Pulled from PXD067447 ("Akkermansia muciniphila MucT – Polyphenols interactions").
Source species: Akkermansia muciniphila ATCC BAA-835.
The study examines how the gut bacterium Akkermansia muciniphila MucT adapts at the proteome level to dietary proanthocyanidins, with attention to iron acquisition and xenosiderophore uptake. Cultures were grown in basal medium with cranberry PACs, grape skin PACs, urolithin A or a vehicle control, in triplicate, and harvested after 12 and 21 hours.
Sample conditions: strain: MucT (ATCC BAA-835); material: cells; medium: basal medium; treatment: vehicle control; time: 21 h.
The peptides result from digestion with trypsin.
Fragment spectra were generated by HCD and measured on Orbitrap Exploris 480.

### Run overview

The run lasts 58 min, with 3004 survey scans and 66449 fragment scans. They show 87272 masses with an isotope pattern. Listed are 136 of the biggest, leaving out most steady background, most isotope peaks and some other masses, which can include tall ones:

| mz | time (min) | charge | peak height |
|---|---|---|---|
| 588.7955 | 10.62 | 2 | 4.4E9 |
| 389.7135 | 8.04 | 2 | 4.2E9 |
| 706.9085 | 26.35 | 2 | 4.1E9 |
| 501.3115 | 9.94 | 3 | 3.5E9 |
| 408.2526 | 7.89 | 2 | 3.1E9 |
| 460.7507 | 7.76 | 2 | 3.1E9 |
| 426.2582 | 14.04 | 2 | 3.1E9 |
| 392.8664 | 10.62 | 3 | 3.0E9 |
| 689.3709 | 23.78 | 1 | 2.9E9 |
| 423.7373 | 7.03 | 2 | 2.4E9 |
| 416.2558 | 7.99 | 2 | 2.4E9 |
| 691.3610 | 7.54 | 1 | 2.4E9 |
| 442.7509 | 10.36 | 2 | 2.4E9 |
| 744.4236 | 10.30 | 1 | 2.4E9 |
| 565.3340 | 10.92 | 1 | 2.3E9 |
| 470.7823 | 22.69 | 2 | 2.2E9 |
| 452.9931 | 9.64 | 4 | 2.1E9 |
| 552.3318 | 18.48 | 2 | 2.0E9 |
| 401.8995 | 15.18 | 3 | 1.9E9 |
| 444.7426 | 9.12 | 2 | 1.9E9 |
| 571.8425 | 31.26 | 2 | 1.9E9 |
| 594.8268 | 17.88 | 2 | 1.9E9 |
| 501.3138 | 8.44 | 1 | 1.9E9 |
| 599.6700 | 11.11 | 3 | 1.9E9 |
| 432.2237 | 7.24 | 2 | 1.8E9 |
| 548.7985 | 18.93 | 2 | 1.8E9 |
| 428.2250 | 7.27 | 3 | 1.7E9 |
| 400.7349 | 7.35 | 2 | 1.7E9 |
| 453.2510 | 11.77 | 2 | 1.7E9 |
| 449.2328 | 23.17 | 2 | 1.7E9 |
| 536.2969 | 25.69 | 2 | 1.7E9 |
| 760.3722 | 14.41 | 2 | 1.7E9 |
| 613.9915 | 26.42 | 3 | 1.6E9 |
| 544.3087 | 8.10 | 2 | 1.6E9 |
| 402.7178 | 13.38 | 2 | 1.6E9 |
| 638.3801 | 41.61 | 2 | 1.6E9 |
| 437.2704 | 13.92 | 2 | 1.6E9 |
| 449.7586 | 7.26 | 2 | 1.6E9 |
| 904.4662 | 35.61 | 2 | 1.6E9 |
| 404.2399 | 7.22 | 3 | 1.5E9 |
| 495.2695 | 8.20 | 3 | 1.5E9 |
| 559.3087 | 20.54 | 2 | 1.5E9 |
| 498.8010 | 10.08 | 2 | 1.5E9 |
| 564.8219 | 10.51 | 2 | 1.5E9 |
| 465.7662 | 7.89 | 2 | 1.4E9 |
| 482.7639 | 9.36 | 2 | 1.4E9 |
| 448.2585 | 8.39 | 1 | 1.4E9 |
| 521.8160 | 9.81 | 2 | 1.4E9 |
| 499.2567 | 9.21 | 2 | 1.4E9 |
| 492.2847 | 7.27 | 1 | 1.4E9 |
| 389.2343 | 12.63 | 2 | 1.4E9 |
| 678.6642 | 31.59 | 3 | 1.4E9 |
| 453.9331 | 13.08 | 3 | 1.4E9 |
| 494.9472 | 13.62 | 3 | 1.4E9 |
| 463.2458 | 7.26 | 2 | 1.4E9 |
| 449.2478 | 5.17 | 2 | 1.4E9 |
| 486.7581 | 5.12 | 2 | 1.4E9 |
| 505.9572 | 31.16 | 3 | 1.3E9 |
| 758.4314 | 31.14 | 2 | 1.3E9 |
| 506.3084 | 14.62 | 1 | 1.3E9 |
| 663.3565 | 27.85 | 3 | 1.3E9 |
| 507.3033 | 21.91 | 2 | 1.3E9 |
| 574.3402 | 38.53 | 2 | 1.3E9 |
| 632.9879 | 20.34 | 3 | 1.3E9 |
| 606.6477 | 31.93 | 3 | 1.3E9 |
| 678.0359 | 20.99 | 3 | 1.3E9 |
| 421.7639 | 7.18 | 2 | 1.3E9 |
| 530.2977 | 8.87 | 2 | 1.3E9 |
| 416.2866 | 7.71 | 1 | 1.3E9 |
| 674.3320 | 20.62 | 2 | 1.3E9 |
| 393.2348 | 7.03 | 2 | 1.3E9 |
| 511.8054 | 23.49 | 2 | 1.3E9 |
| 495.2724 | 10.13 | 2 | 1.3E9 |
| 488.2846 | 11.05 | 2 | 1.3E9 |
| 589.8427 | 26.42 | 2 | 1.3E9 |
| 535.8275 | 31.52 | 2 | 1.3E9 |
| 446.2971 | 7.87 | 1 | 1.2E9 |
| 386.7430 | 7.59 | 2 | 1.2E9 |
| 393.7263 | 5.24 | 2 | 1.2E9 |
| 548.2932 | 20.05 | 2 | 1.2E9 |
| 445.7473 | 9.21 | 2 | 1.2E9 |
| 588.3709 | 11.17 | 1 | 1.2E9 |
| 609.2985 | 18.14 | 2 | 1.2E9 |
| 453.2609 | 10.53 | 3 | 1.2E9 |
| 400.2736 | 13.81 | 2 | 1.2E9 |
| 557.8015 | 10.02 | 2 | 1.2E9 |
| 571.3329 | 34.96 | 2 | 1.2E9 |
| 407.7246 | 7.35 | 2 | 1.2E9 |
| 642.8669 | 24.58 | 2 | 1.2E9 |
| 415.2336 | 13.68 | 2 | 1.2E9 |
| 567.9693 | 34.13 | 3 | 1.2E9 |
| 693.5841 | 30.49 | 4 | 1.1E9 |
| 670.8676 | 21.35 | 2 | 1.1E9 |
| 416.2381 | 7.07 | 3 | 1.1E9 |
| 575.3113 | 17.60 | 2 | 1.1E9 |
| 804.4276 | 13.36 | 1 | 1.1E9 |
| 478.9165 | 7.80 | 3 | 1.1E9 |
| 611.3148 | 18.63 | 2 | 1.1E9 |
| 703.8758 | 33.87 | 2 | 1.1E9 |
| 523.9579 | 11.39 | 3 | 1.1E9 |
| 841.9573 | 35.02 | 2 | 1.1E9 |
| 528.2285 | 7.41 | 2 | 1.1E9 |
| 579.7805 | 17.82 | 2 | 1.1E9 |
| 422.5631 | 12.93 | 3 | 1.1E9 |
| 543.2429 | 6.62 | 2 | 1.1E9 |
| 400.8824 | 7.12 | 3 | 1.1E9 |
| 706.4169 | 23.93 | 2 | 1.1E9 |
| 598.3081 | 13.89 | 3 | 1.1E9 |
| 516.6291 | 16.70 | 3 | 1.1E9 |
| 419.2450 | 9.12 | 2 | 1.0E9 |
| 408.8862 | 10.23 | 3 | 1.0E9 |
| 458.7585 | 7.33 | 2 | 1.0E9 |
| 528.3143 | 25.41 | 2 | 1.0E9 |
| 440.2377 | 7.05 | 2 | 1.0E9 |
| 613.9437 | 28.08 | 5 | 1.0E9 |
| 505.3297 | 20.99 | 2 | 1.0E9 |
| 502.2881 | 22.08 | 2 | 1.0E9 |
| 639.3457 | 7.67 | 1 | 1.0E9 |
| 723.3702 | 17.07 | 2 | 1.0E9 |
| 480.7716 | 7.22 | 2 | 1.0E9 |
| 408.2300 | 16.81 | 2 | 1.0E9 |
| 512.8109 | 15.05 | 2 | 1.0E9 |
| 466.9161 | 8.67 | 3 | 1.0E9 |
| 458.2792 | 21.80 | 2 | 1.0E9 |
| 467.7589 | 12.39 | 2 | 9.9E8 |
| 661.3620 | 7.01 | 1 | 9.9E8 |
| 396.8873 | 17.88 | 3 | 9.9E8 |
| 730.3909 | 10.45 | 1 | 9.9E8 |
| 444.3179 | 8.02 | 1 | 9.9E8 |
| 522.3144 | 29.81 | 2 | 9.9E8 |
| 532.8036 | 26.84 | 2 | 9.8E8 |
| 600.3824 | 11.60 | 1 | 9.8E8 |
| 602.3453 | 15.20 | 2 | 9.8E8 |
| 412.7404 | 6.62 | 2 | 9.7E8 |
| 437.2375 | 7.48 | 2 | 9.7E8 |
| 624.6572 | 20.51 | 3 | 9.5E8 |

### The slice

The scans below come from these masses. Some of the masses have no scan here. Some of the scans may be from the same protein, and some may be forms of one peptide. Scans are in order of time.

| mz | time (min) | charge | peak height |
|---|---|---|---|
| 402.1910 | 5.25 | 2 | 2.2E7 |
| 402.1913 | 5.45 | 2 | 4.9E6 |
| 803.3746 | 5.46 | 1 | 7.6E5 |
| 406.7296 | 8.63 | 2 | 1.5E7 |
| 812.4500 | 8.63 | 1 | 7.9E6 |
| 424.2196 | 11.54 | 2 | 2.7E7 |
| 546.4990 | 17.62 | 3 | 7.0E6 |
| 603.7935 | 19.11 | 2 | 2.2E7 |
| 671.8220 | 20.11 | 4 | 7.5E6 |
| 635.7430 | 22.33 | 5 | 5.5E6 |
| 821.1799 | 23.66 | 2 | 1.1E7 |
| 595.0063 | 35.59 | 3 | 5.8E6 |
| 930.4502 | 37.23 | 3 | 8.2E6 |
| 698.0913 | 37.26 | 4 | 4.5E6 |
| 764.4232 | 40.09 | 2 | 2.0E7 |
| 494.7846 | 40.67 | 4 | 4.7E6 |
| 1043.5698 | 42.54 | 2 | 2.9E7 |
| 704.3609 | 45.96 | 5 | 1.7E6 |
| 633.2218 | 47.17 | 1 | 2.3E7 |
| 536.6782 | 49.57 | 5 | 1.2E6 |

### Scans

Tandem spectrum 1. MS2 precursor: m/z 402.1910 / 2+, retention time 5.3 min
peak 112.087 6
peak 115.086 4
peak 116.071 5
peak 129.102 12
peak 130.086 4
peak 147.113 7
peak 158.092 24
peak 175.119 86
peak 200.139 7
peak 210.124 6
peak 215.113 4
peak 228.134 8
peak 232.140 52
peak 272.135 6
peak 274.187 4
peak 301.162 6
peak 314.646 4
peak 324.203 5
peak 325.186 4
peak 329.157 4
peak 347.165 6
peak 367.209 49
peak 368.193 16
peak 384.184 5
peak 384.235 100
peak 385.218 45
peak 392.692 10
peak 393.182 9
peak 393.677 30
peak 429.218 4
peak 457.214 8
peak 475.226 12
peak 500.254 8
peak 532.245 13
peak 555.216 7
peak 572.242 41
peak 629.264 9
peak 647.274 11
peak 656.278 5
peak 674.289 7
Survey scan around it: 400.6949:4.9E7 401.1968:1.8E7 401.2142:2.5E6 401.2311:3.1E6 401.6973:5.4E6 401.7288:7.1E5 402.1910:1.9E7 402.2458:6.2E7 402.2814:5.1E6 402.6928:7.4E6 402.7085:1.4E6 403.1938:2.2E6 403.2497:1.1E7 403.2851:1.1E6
Peak annotations:
  175.119 y1 +R
  232.140 y2 +G
  347.165 y3 +D
  457.214 b4
  572.242 b5 +D
  629.264 b6 +G
  158.092 y1-NH3
  215.113 y2-NH3
  329.157 y3-H2O
  429.218 a4
  393.182 prec-H2O++
  393.677 prec-NH3++
  112.087 imm R-NH3
Possible sequences: {"DIPMDGR": "80%"}

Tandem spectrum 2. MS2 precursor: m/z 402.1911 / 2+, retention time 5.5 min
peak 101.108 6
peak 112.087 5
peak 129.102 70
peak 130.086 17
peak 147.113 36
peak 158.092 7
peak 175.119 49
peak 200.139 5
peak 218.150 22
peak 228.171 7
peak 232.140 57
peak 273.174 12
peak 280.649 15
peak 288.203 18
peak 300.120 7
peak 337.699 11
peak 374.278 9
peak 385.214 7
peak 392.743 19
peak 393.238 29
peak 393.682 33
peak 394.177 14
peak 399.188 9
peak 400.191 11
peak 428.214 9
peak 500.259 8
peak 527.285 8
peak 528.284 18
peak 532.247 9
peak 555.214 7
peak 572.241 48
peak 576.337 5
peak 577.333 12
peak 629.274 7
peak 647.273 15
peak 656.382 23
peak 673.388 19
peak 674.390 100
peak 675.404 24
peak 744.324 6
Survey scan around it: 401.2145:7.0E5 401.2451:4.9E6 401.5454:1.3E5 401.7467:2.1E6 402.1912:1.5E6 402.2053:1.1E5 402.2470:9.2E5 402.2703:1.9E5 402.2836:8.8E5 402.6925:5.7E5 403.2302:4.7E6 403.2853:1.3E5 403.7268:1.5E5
Peak annotations:
  175.119 y1 +R
  232.140 y2 +G
  572.241 b5
  158.092 y1-NH3
  393.682 prec-NH3++
  112.087 imm R-NH3
Possible sequences: {"DIPMDGR": "85%"}
Looks chimeric with: KPSDVKK (2+), giving y1 147.113, y3 374.278, b4 428.214, b5 527.285, y5 576.337, y6 673.388

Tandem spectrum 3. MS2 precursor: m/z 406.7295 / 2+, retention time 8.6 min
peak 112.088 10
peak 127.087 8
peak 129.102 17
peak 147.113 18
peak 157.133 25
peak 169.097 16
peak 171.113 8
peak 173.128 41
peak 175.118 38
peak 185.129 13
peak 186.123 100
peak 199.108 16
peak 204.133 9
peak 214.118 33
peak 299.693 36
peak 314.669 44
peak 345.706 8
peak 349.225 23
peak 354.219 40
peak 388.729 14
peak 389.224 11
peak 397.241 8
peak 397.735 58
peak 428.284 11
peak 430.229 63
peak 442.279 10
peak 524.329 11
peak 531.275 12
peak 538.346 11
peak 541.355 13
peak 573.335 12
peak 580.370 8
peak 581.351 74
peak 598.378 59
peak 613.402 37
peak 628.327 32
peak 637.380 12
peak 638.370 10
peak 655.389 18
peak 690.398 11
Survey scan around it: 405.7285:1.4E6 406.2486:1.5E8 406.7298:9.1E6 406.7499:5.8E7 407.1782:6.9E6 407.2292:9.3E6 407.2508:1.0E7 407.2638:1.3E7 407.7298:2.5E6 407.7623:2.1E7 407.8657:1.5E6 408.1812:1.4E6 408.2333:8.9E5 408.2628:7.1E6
Peak annotations:
  147.113 y1 +K
  204.133 y2 +G
  430.229 y4 +PE
  531.275 y5 +T
  628.327 y6 +P
  314.669 y6++
  185.129 b2 +LA
  129.102 y1-H2O
  186.123 y2-H2O
  157.133 a2
Possible sequences: {"LAPTPEGK": "99%"}

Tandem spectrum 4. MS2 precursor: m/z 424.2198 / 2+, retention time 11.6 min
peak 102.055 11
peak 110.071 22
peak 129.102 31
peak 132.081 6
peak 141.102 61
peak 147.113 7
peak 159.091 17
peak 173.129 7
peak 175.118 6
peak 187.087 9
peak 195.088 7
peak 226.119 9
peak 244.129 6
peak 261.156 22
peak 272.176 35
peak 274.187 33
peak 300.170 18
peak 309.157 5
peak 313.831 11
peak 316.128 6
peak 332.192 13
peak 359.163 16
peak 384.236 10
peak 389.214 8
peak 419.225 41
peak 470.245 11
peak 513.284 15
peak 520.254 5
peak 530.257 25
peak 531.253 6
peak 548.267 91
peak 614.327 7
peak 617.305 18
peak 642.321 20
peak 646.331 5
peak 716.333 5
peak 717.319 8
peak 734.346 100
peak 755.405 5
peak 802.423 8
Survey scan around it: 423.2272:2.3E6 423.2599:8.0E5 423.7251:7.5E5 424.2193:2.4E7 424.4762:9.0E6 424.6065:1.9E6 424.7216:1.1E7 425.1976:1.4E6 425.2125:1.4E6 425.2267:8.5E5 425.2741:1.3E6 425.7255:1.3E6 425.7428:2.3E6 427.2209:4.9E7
Peak annotations:
  147.113 y1 +K
  261.156 y2 +N
  332.192 y3 +A
  419.225 y4 +S
  548.267 y5 +E
  734.346 y6 +W
  300.170 b2 +IW
  129.102 y1-H2O
  244.129 y2-NH3
  530.257 y5-H2O
  716.333 y6-H2O
  717.319 y6-NH3
  359.163 y6-NH3++
  272.176 a2
  316.128 int. WE
  102.055 imm E
  159.091 imm W
Possible sequences: {"IWESANK": "99%"}
Looks chimeric with: RLNEEIHGKPMDVR (4+), giving y1 175.118, y2 274.187, b3 384.236, y3 389.214, y4 520.254, y5 617.305, b5 642.321, b6 755.405, y7 802.423

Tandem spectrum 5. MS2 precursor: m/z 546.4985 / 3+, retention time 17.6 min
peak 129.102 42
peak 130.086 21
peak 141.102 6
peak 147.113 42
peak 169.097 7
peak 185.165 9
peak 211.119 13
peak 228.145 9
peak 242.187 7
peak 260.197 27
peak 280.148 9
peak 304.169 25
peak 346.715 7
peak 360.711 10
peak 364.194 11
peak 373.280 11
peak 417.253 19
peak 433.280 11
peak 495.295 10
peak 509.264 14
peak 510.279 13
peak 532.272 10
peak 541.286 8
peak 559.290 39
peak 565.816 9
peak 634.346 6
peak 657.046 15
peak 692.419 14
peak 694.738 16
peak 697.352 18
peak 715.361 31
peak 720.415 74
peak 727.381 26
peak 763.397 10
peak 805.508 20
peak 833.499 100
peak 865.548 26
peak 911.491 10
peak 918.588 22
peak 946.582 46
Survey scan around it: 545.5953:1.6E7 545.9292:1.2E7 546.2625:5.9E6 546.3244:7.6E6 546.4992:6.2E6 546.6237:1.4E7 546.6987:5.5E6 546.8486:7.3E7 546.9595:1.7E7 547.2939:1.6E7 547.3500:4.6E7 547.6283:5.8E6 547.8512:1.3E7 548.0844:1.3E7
Peak annotations: -
Possible sequences: not identified
Some peaks fit a peptide that may have been co-isolated: ARPGGAPILLK (2+), giving y1 147.113, b2 228.145, y2 260.197, y3 373.280, b6 510.279, b8 720.415, b9 833.499, y9 865.548, b10 946.582

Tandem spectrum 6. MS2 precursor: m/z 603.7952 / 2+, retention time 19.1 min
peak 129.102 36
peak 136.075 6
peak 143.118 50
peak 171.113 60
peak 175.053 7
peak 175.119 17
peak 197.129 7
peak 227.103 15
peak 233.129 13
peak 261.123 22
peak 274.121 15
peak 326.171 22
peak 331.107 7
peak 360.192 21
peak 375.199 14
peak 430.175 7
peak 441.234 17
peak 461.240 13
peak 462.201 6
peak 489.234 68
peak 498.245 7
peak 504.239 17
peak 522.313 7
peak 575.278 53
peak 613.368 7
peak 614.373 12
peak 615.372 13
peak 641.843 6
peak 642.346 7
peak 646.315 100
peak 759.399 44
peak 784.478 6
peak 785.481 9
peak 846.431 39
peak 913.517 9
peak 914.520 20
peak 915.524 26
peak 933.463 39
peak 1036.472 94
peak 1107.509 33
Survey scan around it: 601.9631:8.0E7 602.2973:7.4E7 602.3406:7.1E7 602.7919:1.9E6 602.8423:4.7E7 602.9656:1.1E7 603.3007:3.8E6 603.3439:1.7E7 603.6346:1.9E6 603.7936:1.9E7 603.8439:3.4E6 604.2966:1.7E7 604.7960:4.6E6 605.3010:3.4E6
Peak annotations:
  175.119 y1 +R
  375.199 y3 +AE
  504.239 y4 +E
  575.278 y5 +A
  646.315 y6 +A
  759.399 y7 +L
  846.431 y8 +S
  933.463 y9 +S
  1036.472 y10 +C
  1107.509 y11 +A
  171.113 b2 +VA
  274.121 b3 +C
  430.175 b5-H2O
  143.118 a2
  175.053 int. AC
Possible sequences: {"VACSSLAAEAER": "99%"}

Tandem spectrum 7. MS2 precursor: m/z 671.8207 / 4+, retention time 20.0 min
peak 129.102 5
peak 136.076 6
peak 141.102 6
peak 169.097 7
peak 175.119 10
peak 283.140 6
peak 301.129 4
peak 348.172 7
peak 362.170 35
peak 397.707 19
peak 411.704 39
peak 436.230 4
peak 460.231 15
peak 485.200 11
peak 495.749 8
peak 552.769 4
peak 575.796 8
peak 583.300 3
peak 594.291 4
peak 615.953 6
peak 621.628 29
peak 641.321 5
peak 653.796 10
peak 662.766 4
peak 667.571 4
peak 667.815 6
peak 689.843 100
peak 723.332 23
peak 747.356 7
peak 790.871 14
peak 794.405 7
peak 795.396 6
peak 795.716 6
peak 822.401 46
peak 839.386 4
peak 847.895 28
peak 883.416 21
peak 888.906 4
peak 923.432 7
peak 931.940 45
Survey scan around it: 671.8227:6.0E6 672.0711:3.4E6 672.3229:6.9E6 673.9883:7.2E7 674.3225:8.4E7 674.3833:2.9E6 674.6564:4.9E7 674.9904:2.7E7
Peak annotations:
  175.119 y1 +R
  575.796 y9++
  641.321 y10++ +M
  689.843 y11++ +P
  747.356 y12++ +D
  790.871 y13++ +S
  847.895 y14++ +N
  883.416 y15++ +A
  931.940 y16++ +P
  621.628 y16+++
  301.129 b2 +YH
  594.291 b4 +RH
  723.332 b5 +E
  362.170 b5++
  822.401 b6 +V
  411.704 b6++
  460.231 b7++ +P
  495.749 b8++ +A
  552.769 b9++ +N
  653.796 b11++ +SD
  839.386 y14-NH3++
  923.432 y16-NH3++
  794.405 a6
  667.571 prec-NH3++++
  141.102 int. PA-CO
  169.097 int. PA
  283.140 int. PAN
  485.200 int. PANSD
  136.076 imm Y
Possible sequences: {"YHRHEVPANSDPMYGELELRDR": "99%"}

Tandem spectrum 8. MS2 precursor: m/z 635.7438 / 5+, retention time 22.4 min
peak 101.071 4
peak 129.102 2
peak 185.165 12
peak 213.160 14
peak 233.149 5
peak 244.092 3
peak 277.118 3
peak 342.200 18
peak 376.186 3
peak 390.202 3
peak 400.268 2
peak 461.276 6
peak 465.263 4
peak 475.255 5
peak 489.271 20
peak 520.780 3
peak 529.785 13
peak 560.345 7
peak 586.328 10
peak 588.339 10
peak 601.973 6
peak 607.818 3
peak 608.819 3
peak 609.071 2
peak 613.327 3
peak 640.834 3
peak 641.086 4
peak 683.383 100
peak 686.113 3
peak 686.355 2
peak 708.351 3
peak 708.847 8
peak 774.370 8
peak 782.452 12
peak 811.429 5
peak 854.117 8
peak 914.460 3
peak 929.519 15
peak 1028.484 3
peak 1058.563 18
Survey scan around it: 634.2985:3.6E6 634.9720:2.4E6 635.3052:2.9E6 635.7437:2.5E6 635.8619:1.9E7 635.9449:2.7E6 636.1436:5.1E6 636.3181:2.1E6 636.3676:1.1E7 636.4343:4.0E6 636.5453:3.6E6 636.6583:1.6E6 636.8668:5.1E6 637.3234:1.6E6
Peak annotations: -
Possible sequences: unknown

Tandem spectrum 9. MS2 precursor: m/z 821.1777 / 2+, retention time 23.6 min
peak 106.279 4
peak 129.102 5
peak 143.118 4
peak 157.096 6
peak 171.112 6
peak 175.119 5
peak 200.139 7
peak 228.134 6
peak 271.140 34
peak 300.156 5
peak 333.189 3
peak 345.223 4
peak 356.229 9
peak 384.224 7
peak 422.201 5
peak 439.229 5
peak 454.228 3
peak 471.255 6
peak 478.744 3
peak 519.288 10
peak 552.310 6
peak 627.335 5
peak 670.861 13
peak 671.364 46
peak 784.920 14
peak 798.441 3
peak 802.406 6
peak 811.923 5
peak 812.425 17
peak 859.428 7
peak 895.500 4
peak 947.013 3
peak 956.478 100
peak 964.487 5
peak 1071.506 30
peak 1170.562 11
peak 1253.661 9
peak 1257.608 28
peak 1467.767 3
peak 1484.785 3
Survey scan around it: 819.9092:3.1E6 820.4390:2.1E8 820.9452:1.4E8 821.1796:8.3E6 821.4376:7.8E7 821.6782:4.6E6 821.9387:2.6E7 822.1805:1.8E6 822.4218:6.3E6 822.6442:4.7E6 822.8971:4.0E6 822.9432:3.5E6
Peak annotations: -
Possible sequences: no peptide assigned
Some peaks fit a peptide that may have been co-isolated: GVNISVDPGPADSVSAR (2+), giving b2 157.096, y1 175.119, b3 271.140, y3 333.189, b4 384.224, b5 471.255, y5 519.288, y8 802.406, y9 859.428, y10 956.478, y11 1071.506, y13 1257.608

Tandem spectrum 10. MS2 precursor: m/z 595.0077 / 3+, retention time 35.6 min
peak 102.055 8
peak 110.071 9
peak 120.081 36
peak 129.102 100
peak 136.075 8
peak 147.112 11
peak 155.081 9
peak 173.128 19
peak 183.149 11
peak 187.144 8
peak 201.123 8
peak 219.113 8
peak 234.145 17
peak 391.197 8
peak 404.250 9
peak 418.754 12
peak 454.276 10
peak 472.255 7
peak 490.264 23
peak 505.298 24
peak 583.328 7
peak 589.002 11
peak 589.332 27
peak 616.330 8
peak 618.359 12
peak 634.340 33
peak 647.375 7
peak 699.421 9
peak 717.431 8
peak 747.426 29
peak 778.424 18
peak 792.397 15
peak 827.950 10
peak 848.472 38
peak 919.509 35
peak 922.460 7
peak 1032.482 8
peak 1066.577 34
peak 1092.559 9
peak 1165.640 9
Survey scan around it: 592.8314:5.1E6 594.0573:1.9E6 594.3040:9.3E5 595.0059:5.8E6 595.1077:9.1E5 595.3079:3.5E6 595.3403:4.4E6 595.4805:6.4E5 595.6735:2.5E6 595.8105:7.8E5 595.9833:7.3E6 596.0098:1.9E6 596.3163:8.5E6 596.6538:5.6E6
Peak annotations:
  147.112 y1 +K
  234.145 y2 +S
  404.250 y4 +GL
  505.298 y5 +T
  634.340 y6 +E
  747.426 y7 +L
  848.472 y8 +T
  919.509 y9 +A
  1066.577 y10 +F
  1165.640 y11 +V
  583.328 y11++
  647.375 y12++ +K
  778.424 y14++ +FD
  827.950 y15++ +V
  490.264 b4
  618.359 b5 +K
  717.431 b6 +V
  129.102 y1-H2O
  616.330 y6-H2O
  472.255 b4-H2O
  699.421 b6-H2O
  589.002 prec-H2O+++
  589.332 prec-NH3+++
  173.128 int. LS-CO
  201.123 int. LS
  219.113 int. FA
  391.197 int. FDK
  102.055 imm E
  120.081 imm F
Possible sequences: {"KVFDKVFATLETGLSK": "99%"}

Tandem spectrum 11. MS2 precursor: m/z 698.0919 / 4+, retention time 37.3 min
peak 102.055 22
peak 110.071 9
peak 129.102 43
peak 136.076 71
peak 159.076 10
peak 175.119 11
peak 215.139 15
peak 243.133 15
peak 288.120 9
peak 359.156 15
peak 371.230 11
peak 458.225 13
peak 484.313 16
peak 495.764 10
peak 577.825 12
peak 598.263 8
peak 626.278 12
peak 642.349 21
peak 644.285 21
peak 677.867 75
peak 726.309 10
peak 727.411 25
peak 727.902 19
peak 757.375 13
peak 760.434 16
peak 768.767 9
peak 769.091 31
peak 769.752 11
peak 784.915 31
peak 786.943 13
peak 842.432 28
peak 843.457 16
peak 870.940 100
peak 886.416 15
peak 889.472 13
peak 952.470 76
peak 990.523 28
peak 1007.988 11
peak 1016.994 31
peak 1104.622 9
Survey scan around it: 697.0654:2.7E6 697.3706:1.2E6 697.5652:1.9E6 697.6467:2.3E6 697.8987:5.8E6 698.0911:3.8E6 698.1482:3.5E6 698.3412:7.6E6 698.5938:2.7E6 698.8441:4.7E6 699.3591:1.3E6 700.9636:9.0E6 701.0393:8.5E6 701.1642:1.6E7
Peak annotations:
  175.119 y1 +R
  577.825 y9++
  642.349 y10++ +E
  677.867 y11++ +A
  784.915 y13++ +DV
  842.432 y14++ +D
  870.940 y15++ +G
  952.470 y16++ +Y
  1016.994 y17++ +E
  159.076 b2 +TG
  288.120 b3 +E
  359.156 b4 +A
  458.225 b5 +V
  644.285 b7 +GE
  757.375 b8 +I
  886.416 b9 +E
  1007.988 y17-H2O++
  626.278 b7-H2O
  102.055 imm E
  110.071 imm H
  136.076 imm Y
Possible sequences: {"TGEAVGEIEYGDDVAELSILREHMR": "75%", "TGEAVGEIEYGDDVAELSLLREHMR": "20%"}
I/L variants: identical fragment masses.
Looks chimeric with: IEKLPLVDEHGVLAGLITETDIQKR (4+), giving b2 243.133, b3 371.230, b4 484.313, y6 760.434, y7 889.472, y8 990.523

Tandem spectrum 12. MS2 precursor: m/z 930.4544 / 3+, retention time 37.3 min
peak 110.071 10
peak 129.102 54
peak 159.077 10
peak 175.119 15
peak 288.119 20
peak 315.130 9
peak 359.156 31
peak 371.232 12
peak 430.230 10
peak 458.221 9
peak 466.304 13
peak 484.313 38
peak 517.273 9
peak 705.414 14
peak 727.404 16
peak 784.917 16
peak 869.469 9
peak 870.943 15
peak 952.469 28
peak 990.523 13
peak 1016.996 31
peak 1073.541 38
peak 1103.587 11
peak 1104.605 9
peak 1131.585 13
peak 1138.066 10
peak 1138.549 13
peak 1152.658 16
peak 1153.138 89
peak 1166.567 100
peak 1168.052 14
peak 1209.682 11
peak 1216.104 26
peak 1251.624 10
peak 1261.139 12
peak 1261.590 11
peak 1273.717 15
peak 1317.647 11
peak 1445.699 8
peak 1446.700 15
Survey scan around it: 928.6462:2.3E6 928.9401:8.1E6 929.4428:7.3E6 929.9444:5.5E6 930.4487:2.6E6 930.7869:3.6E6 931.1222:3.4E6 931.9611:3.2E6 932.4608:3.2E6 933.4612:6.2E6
Peak annotations:
  175.119 y1 +R
  727.404 y12++
  784.917 y13++ +D
  870.943 y15++ +GD
  952.469 y16++ +Y
  1016.996 y17++ +E
  1073.541 y18++ +I
  1138.066 y19++ +E
  1166.567 y20++ +G
  1216.104 y21++ +V
  1251.624 y22++ +A
  159.077 b2 +TG
  288.119 b3 +E
  359.156 b4 +A
  458.221 b5 +V
  430.230 a5
  110.071 imm H
Possible sequences: {"TGEAVGEIEYGDDVAELSILREHMR": "75%", "TGEAVGEIEYGDDVAELSLLREHMR": "20%"}
I/L variants: identical fragment masses.

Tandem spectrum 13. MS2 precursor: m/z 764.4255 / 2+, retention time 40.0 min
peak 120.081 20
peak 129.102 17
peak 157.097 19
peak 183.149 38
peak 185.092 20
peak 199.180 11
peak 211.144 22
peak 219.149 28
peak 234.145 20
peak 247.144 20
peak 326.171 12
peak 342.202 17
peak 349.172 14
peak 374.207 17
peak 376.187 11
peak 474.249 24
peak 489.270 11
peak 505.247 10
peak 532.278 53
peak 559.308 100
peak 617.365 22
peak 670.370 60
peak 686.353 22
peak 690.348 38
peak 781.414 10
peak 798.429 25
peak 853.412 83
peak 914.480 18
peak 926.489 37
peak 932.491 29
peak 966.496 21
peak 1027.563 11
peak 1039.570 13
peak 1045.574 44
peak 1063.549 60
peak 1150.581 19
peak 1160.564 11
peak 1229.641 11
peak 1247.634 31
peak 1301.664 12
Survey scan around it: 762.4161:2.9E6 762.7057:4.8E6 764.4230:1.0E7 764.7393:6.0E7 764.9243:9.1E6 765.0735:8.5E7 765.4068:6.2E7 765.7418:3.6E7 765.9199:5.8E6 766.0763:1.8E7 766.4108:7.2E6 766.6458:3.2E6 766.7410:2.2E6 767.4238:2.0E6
Peak annotations:
  474.249 y4
  670.370 y6 +PV
  798.429 y7 +Q
  926.489 y8 +Q
  1039.570 y9 +L
  1301.664 y11 +DF
  342.202 b3 +LLD
  489.270 b4 +F
  199.180 a2
  376.187 int. LDF
  120.081 imm F
Possible sequences: {"LLDFLQQPVPMAR": "99%"}
Looks chimeric with: FVLKEPMSLPSPIYMPIDSK (3+), giving y2 234.145, b2 247.144, y3 349.172, y5 559.308, b5 617.365, y6 690.348, y7 853.412, b8 932.491, y8 966.496, b9 1045.574, y9 1063.549, y10 1150.581, y11 1247.634

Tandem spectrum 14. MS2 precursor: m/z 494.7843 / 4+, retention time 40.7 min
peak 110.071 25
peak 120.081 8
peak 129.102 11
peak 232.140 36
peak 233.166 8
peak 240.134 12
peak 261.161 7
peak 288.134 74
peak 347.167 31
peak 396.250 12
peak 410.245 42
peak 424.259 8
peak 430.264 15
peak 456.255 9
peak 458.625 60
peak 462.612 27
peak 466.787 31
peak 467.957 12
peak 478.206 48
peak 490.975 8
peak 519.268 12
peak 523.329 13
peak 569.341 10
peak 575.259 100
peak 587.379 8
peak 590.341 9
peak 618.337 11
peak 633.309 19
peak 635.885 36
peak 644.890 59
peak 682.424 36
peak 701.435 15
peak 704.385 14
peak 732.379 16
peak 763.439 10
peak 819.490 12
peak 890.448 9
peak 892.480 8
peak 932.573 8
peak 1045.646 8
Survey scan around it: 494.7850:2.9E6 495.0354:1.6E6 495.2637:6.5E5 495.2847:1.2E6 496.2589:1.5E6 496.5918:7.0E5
Peak annotations:
  232.140 y2 +GR
  347.167 y3 +D
  478.206 y4 +M
  575.259 y5 +P
  288.134 y5++
  704.385 y12++
  456.255 b4
  569.341 b5 +L
  682.424 b6 +L
  819.490 b7 +H
  410.245 b7++
  932.573 b8 +L
  466.787 b8++
  1045.646 b9 +I
  523.329 b9++
  587.379 b10++ +K
  644.890 b11++ +D
  430.264 b11+++
  701.435 b12++ +I
  467.957 b12+++
  635.885 b11-H2O++
  110.071 imm H
Possible sequences: {"AIRDLLHLIKDIPMDGR": "99%"}

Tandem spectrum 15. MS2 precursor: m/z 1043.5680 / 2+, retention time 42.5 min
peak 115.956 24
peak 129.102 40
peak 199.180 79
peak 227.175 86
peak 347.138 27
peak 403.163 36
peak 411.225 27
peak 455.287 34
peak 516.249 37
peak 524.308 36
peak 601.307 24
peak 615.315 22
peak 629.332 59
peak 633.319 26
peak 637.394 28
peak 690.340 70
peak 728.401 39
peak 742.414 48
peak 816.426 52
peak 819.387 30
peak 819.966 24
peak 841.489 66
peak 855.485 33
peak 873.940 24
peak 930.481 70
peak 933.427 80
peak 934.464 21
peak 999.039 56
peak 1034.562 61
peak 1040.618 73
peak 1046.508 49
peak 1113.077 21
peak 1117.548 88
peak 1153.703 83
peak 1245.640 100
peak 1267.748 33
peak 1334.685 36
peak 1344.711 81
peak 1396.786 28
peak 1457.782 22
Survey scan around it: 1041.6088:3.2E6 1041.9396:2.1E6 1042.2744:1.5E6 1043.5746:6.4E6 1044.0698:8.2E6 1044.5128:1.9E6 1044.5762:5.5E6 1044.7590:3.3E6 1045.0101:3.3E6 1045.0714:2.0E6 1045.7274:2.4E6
Peak annotations: -
Possible sequences: unknown

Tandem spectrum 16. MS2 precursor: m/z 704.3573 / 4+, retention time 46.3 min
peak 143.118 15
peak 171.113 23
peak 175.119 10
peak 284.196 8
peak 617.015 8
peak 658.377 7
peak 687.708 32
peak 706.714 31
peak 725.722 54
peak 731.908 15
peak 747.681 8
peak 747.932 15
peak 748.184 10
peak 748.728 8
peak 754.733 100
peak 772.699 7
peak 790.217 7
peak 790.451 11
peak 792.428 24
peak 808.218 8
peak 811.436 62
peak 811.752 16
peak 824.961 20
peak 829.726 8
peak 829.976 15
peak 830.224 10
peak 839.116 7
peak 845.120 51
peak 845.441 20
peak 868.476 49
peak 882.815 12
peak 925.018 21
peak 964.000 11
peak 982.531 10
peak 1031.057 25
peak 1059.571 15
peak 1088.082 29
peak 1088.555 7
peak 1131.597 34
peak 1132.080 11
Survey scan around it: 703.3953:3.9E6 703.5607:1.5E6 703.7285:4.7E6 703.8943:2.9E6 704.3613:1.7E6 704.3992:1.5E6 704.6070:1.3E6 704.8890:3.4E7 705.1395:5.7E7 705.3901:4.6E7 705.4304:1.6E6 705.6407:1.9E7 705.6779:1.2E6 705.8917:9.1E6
Peak annotations: -
Possible sequences: no peptide assigned

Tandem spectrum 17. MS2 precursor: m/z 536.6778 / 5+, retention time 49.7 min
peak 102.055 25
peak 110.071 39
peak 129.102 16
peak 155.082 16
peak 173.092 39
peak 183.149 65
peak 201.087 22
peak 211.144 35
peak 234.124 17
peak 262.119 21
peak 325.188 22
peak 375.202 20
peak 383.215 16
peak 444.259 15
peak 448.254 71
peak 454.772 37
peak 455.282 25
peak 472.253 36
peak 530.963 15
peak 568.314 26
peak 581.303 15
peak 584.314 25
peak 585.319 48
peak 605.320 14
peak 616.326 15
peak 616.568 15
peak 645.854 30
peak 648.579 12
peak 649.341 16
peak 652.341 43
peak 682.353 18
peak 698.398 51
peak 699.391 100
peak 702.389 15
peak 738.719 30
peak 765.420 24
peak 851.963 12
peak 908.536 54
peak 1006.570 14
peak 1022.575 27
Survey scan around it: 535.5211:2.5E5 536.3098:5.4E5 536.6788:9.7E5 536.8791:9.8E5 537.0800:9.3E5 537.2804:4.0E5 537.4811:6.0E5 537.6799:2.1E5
Peak annotations:
  581.303 y4
  652.341 y5 +A
  765.420 y6 +L
  383.215 y6++
  1006.570 y9 +AGI
  645.854 y11++ +HF
  702.389 y12++ +L
  851.963 y15++ +AEV
  568.314 y15+++
  738.719 y20+++
  201.087 b2 +AE
  129.102 y1-H2O
  173.092 a2
  102.055 imm E
  110.071 imm H
Possible sequences: {"AEQHPGDLEAEVLHFAGILADRYK": "90%"}

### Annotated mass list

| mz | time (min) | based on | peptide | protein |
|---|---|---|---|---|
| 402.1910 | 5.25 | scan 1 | DIPMDGR (uncertain) | site-specific DNA-methyltransferase (adenine-specific) (B2UNL2), if the peptide is right |
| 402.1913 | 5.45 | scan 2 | DIPMDGR | site-specific DNA-methyltransferase (adenine-specific) (B2UNL2) |
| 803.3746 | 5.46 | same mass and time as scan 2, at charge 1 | DIPMDGR | site-specific DNA-methyltransferase (adenine-specific) (B2UNL2) |
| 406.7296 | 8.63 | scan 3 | LAPTPEGK | Metal dependent phosphohydrolase (B2UQN4) |
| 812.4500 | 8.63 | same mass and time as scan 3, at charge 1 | LAPTPEGK | Metal dependent phosphohydrolase (B2UQN4) |
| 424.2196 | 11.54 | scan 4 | IWESANK | site-specific DNA-methyltransferase (adenine-specific) (B2UNL2) |
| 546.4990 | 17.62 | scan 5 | unknown | - |
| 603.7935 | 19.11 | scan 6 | VACSSLAAEAER | Metal dependent phosphohydrolase (B2UQN4) |
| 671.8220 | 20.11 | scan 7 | YHRHEVPANSDPMYGELELRDR | Metal dependent phosphohydrolase (B2UQN4) |
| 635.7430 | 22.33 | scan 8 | unknown | - |
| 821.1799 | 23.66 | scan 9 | unknown | - |
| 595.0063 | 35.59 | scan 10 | KVFDKVFATLETGLSK | site-specific DNA-methyltransferase (adenine-specific) (B2UNL2) |
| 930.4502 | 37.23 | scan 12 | TGEAVGEIEYGDDVAELSILREHMR (I or L uncertain) | Metal dependent phosphohydrolase (B2UQN4) |
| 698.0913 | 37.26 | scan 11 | TGEAVGEIEYGDDVAELSILREHMR (I or L uncertain) | Metal dependent phosphohydrolase (B2UQN4) |
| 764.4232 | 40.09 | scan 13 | LLDFLQQPVPMAR | Metal dependent phosphohydrolase (B2UQN4) |
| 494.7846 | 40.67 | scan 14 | AIRDLLHLIKDIPMDGR | site-specific DNA-methyltransferase (adenine-specific) (B2UNL2) |
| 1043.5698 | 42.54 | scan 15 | unknown | - |
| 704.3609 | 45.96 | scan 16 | unknown | - |
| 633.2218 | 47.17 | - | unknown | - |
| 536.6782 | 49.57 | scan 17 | AEQHPGDLEAEVLHFAGILADRYK | Metal dependent phosphohydrolase (B2UQN4) |

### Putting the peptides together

- Scans 2, 4, 10 and 14: 4 peptides of site-specific DNA-methyltransferase (adenine-specific) (Amuc_1915, B2UNL2). These scans cover residues 10-16, 117-132 and 143-159 of its 853 residues. Scan 1 may belong here too.
- Scans 3, 6, 7, 11, 12, 13 and 17: 6 peptides of Metal dependent phosphohydrolase (Amuc_0937, B2UQN4). These scans cover residues 39-51, 182-206, 239-258, 318-341 and 423-444 of its 518 residues.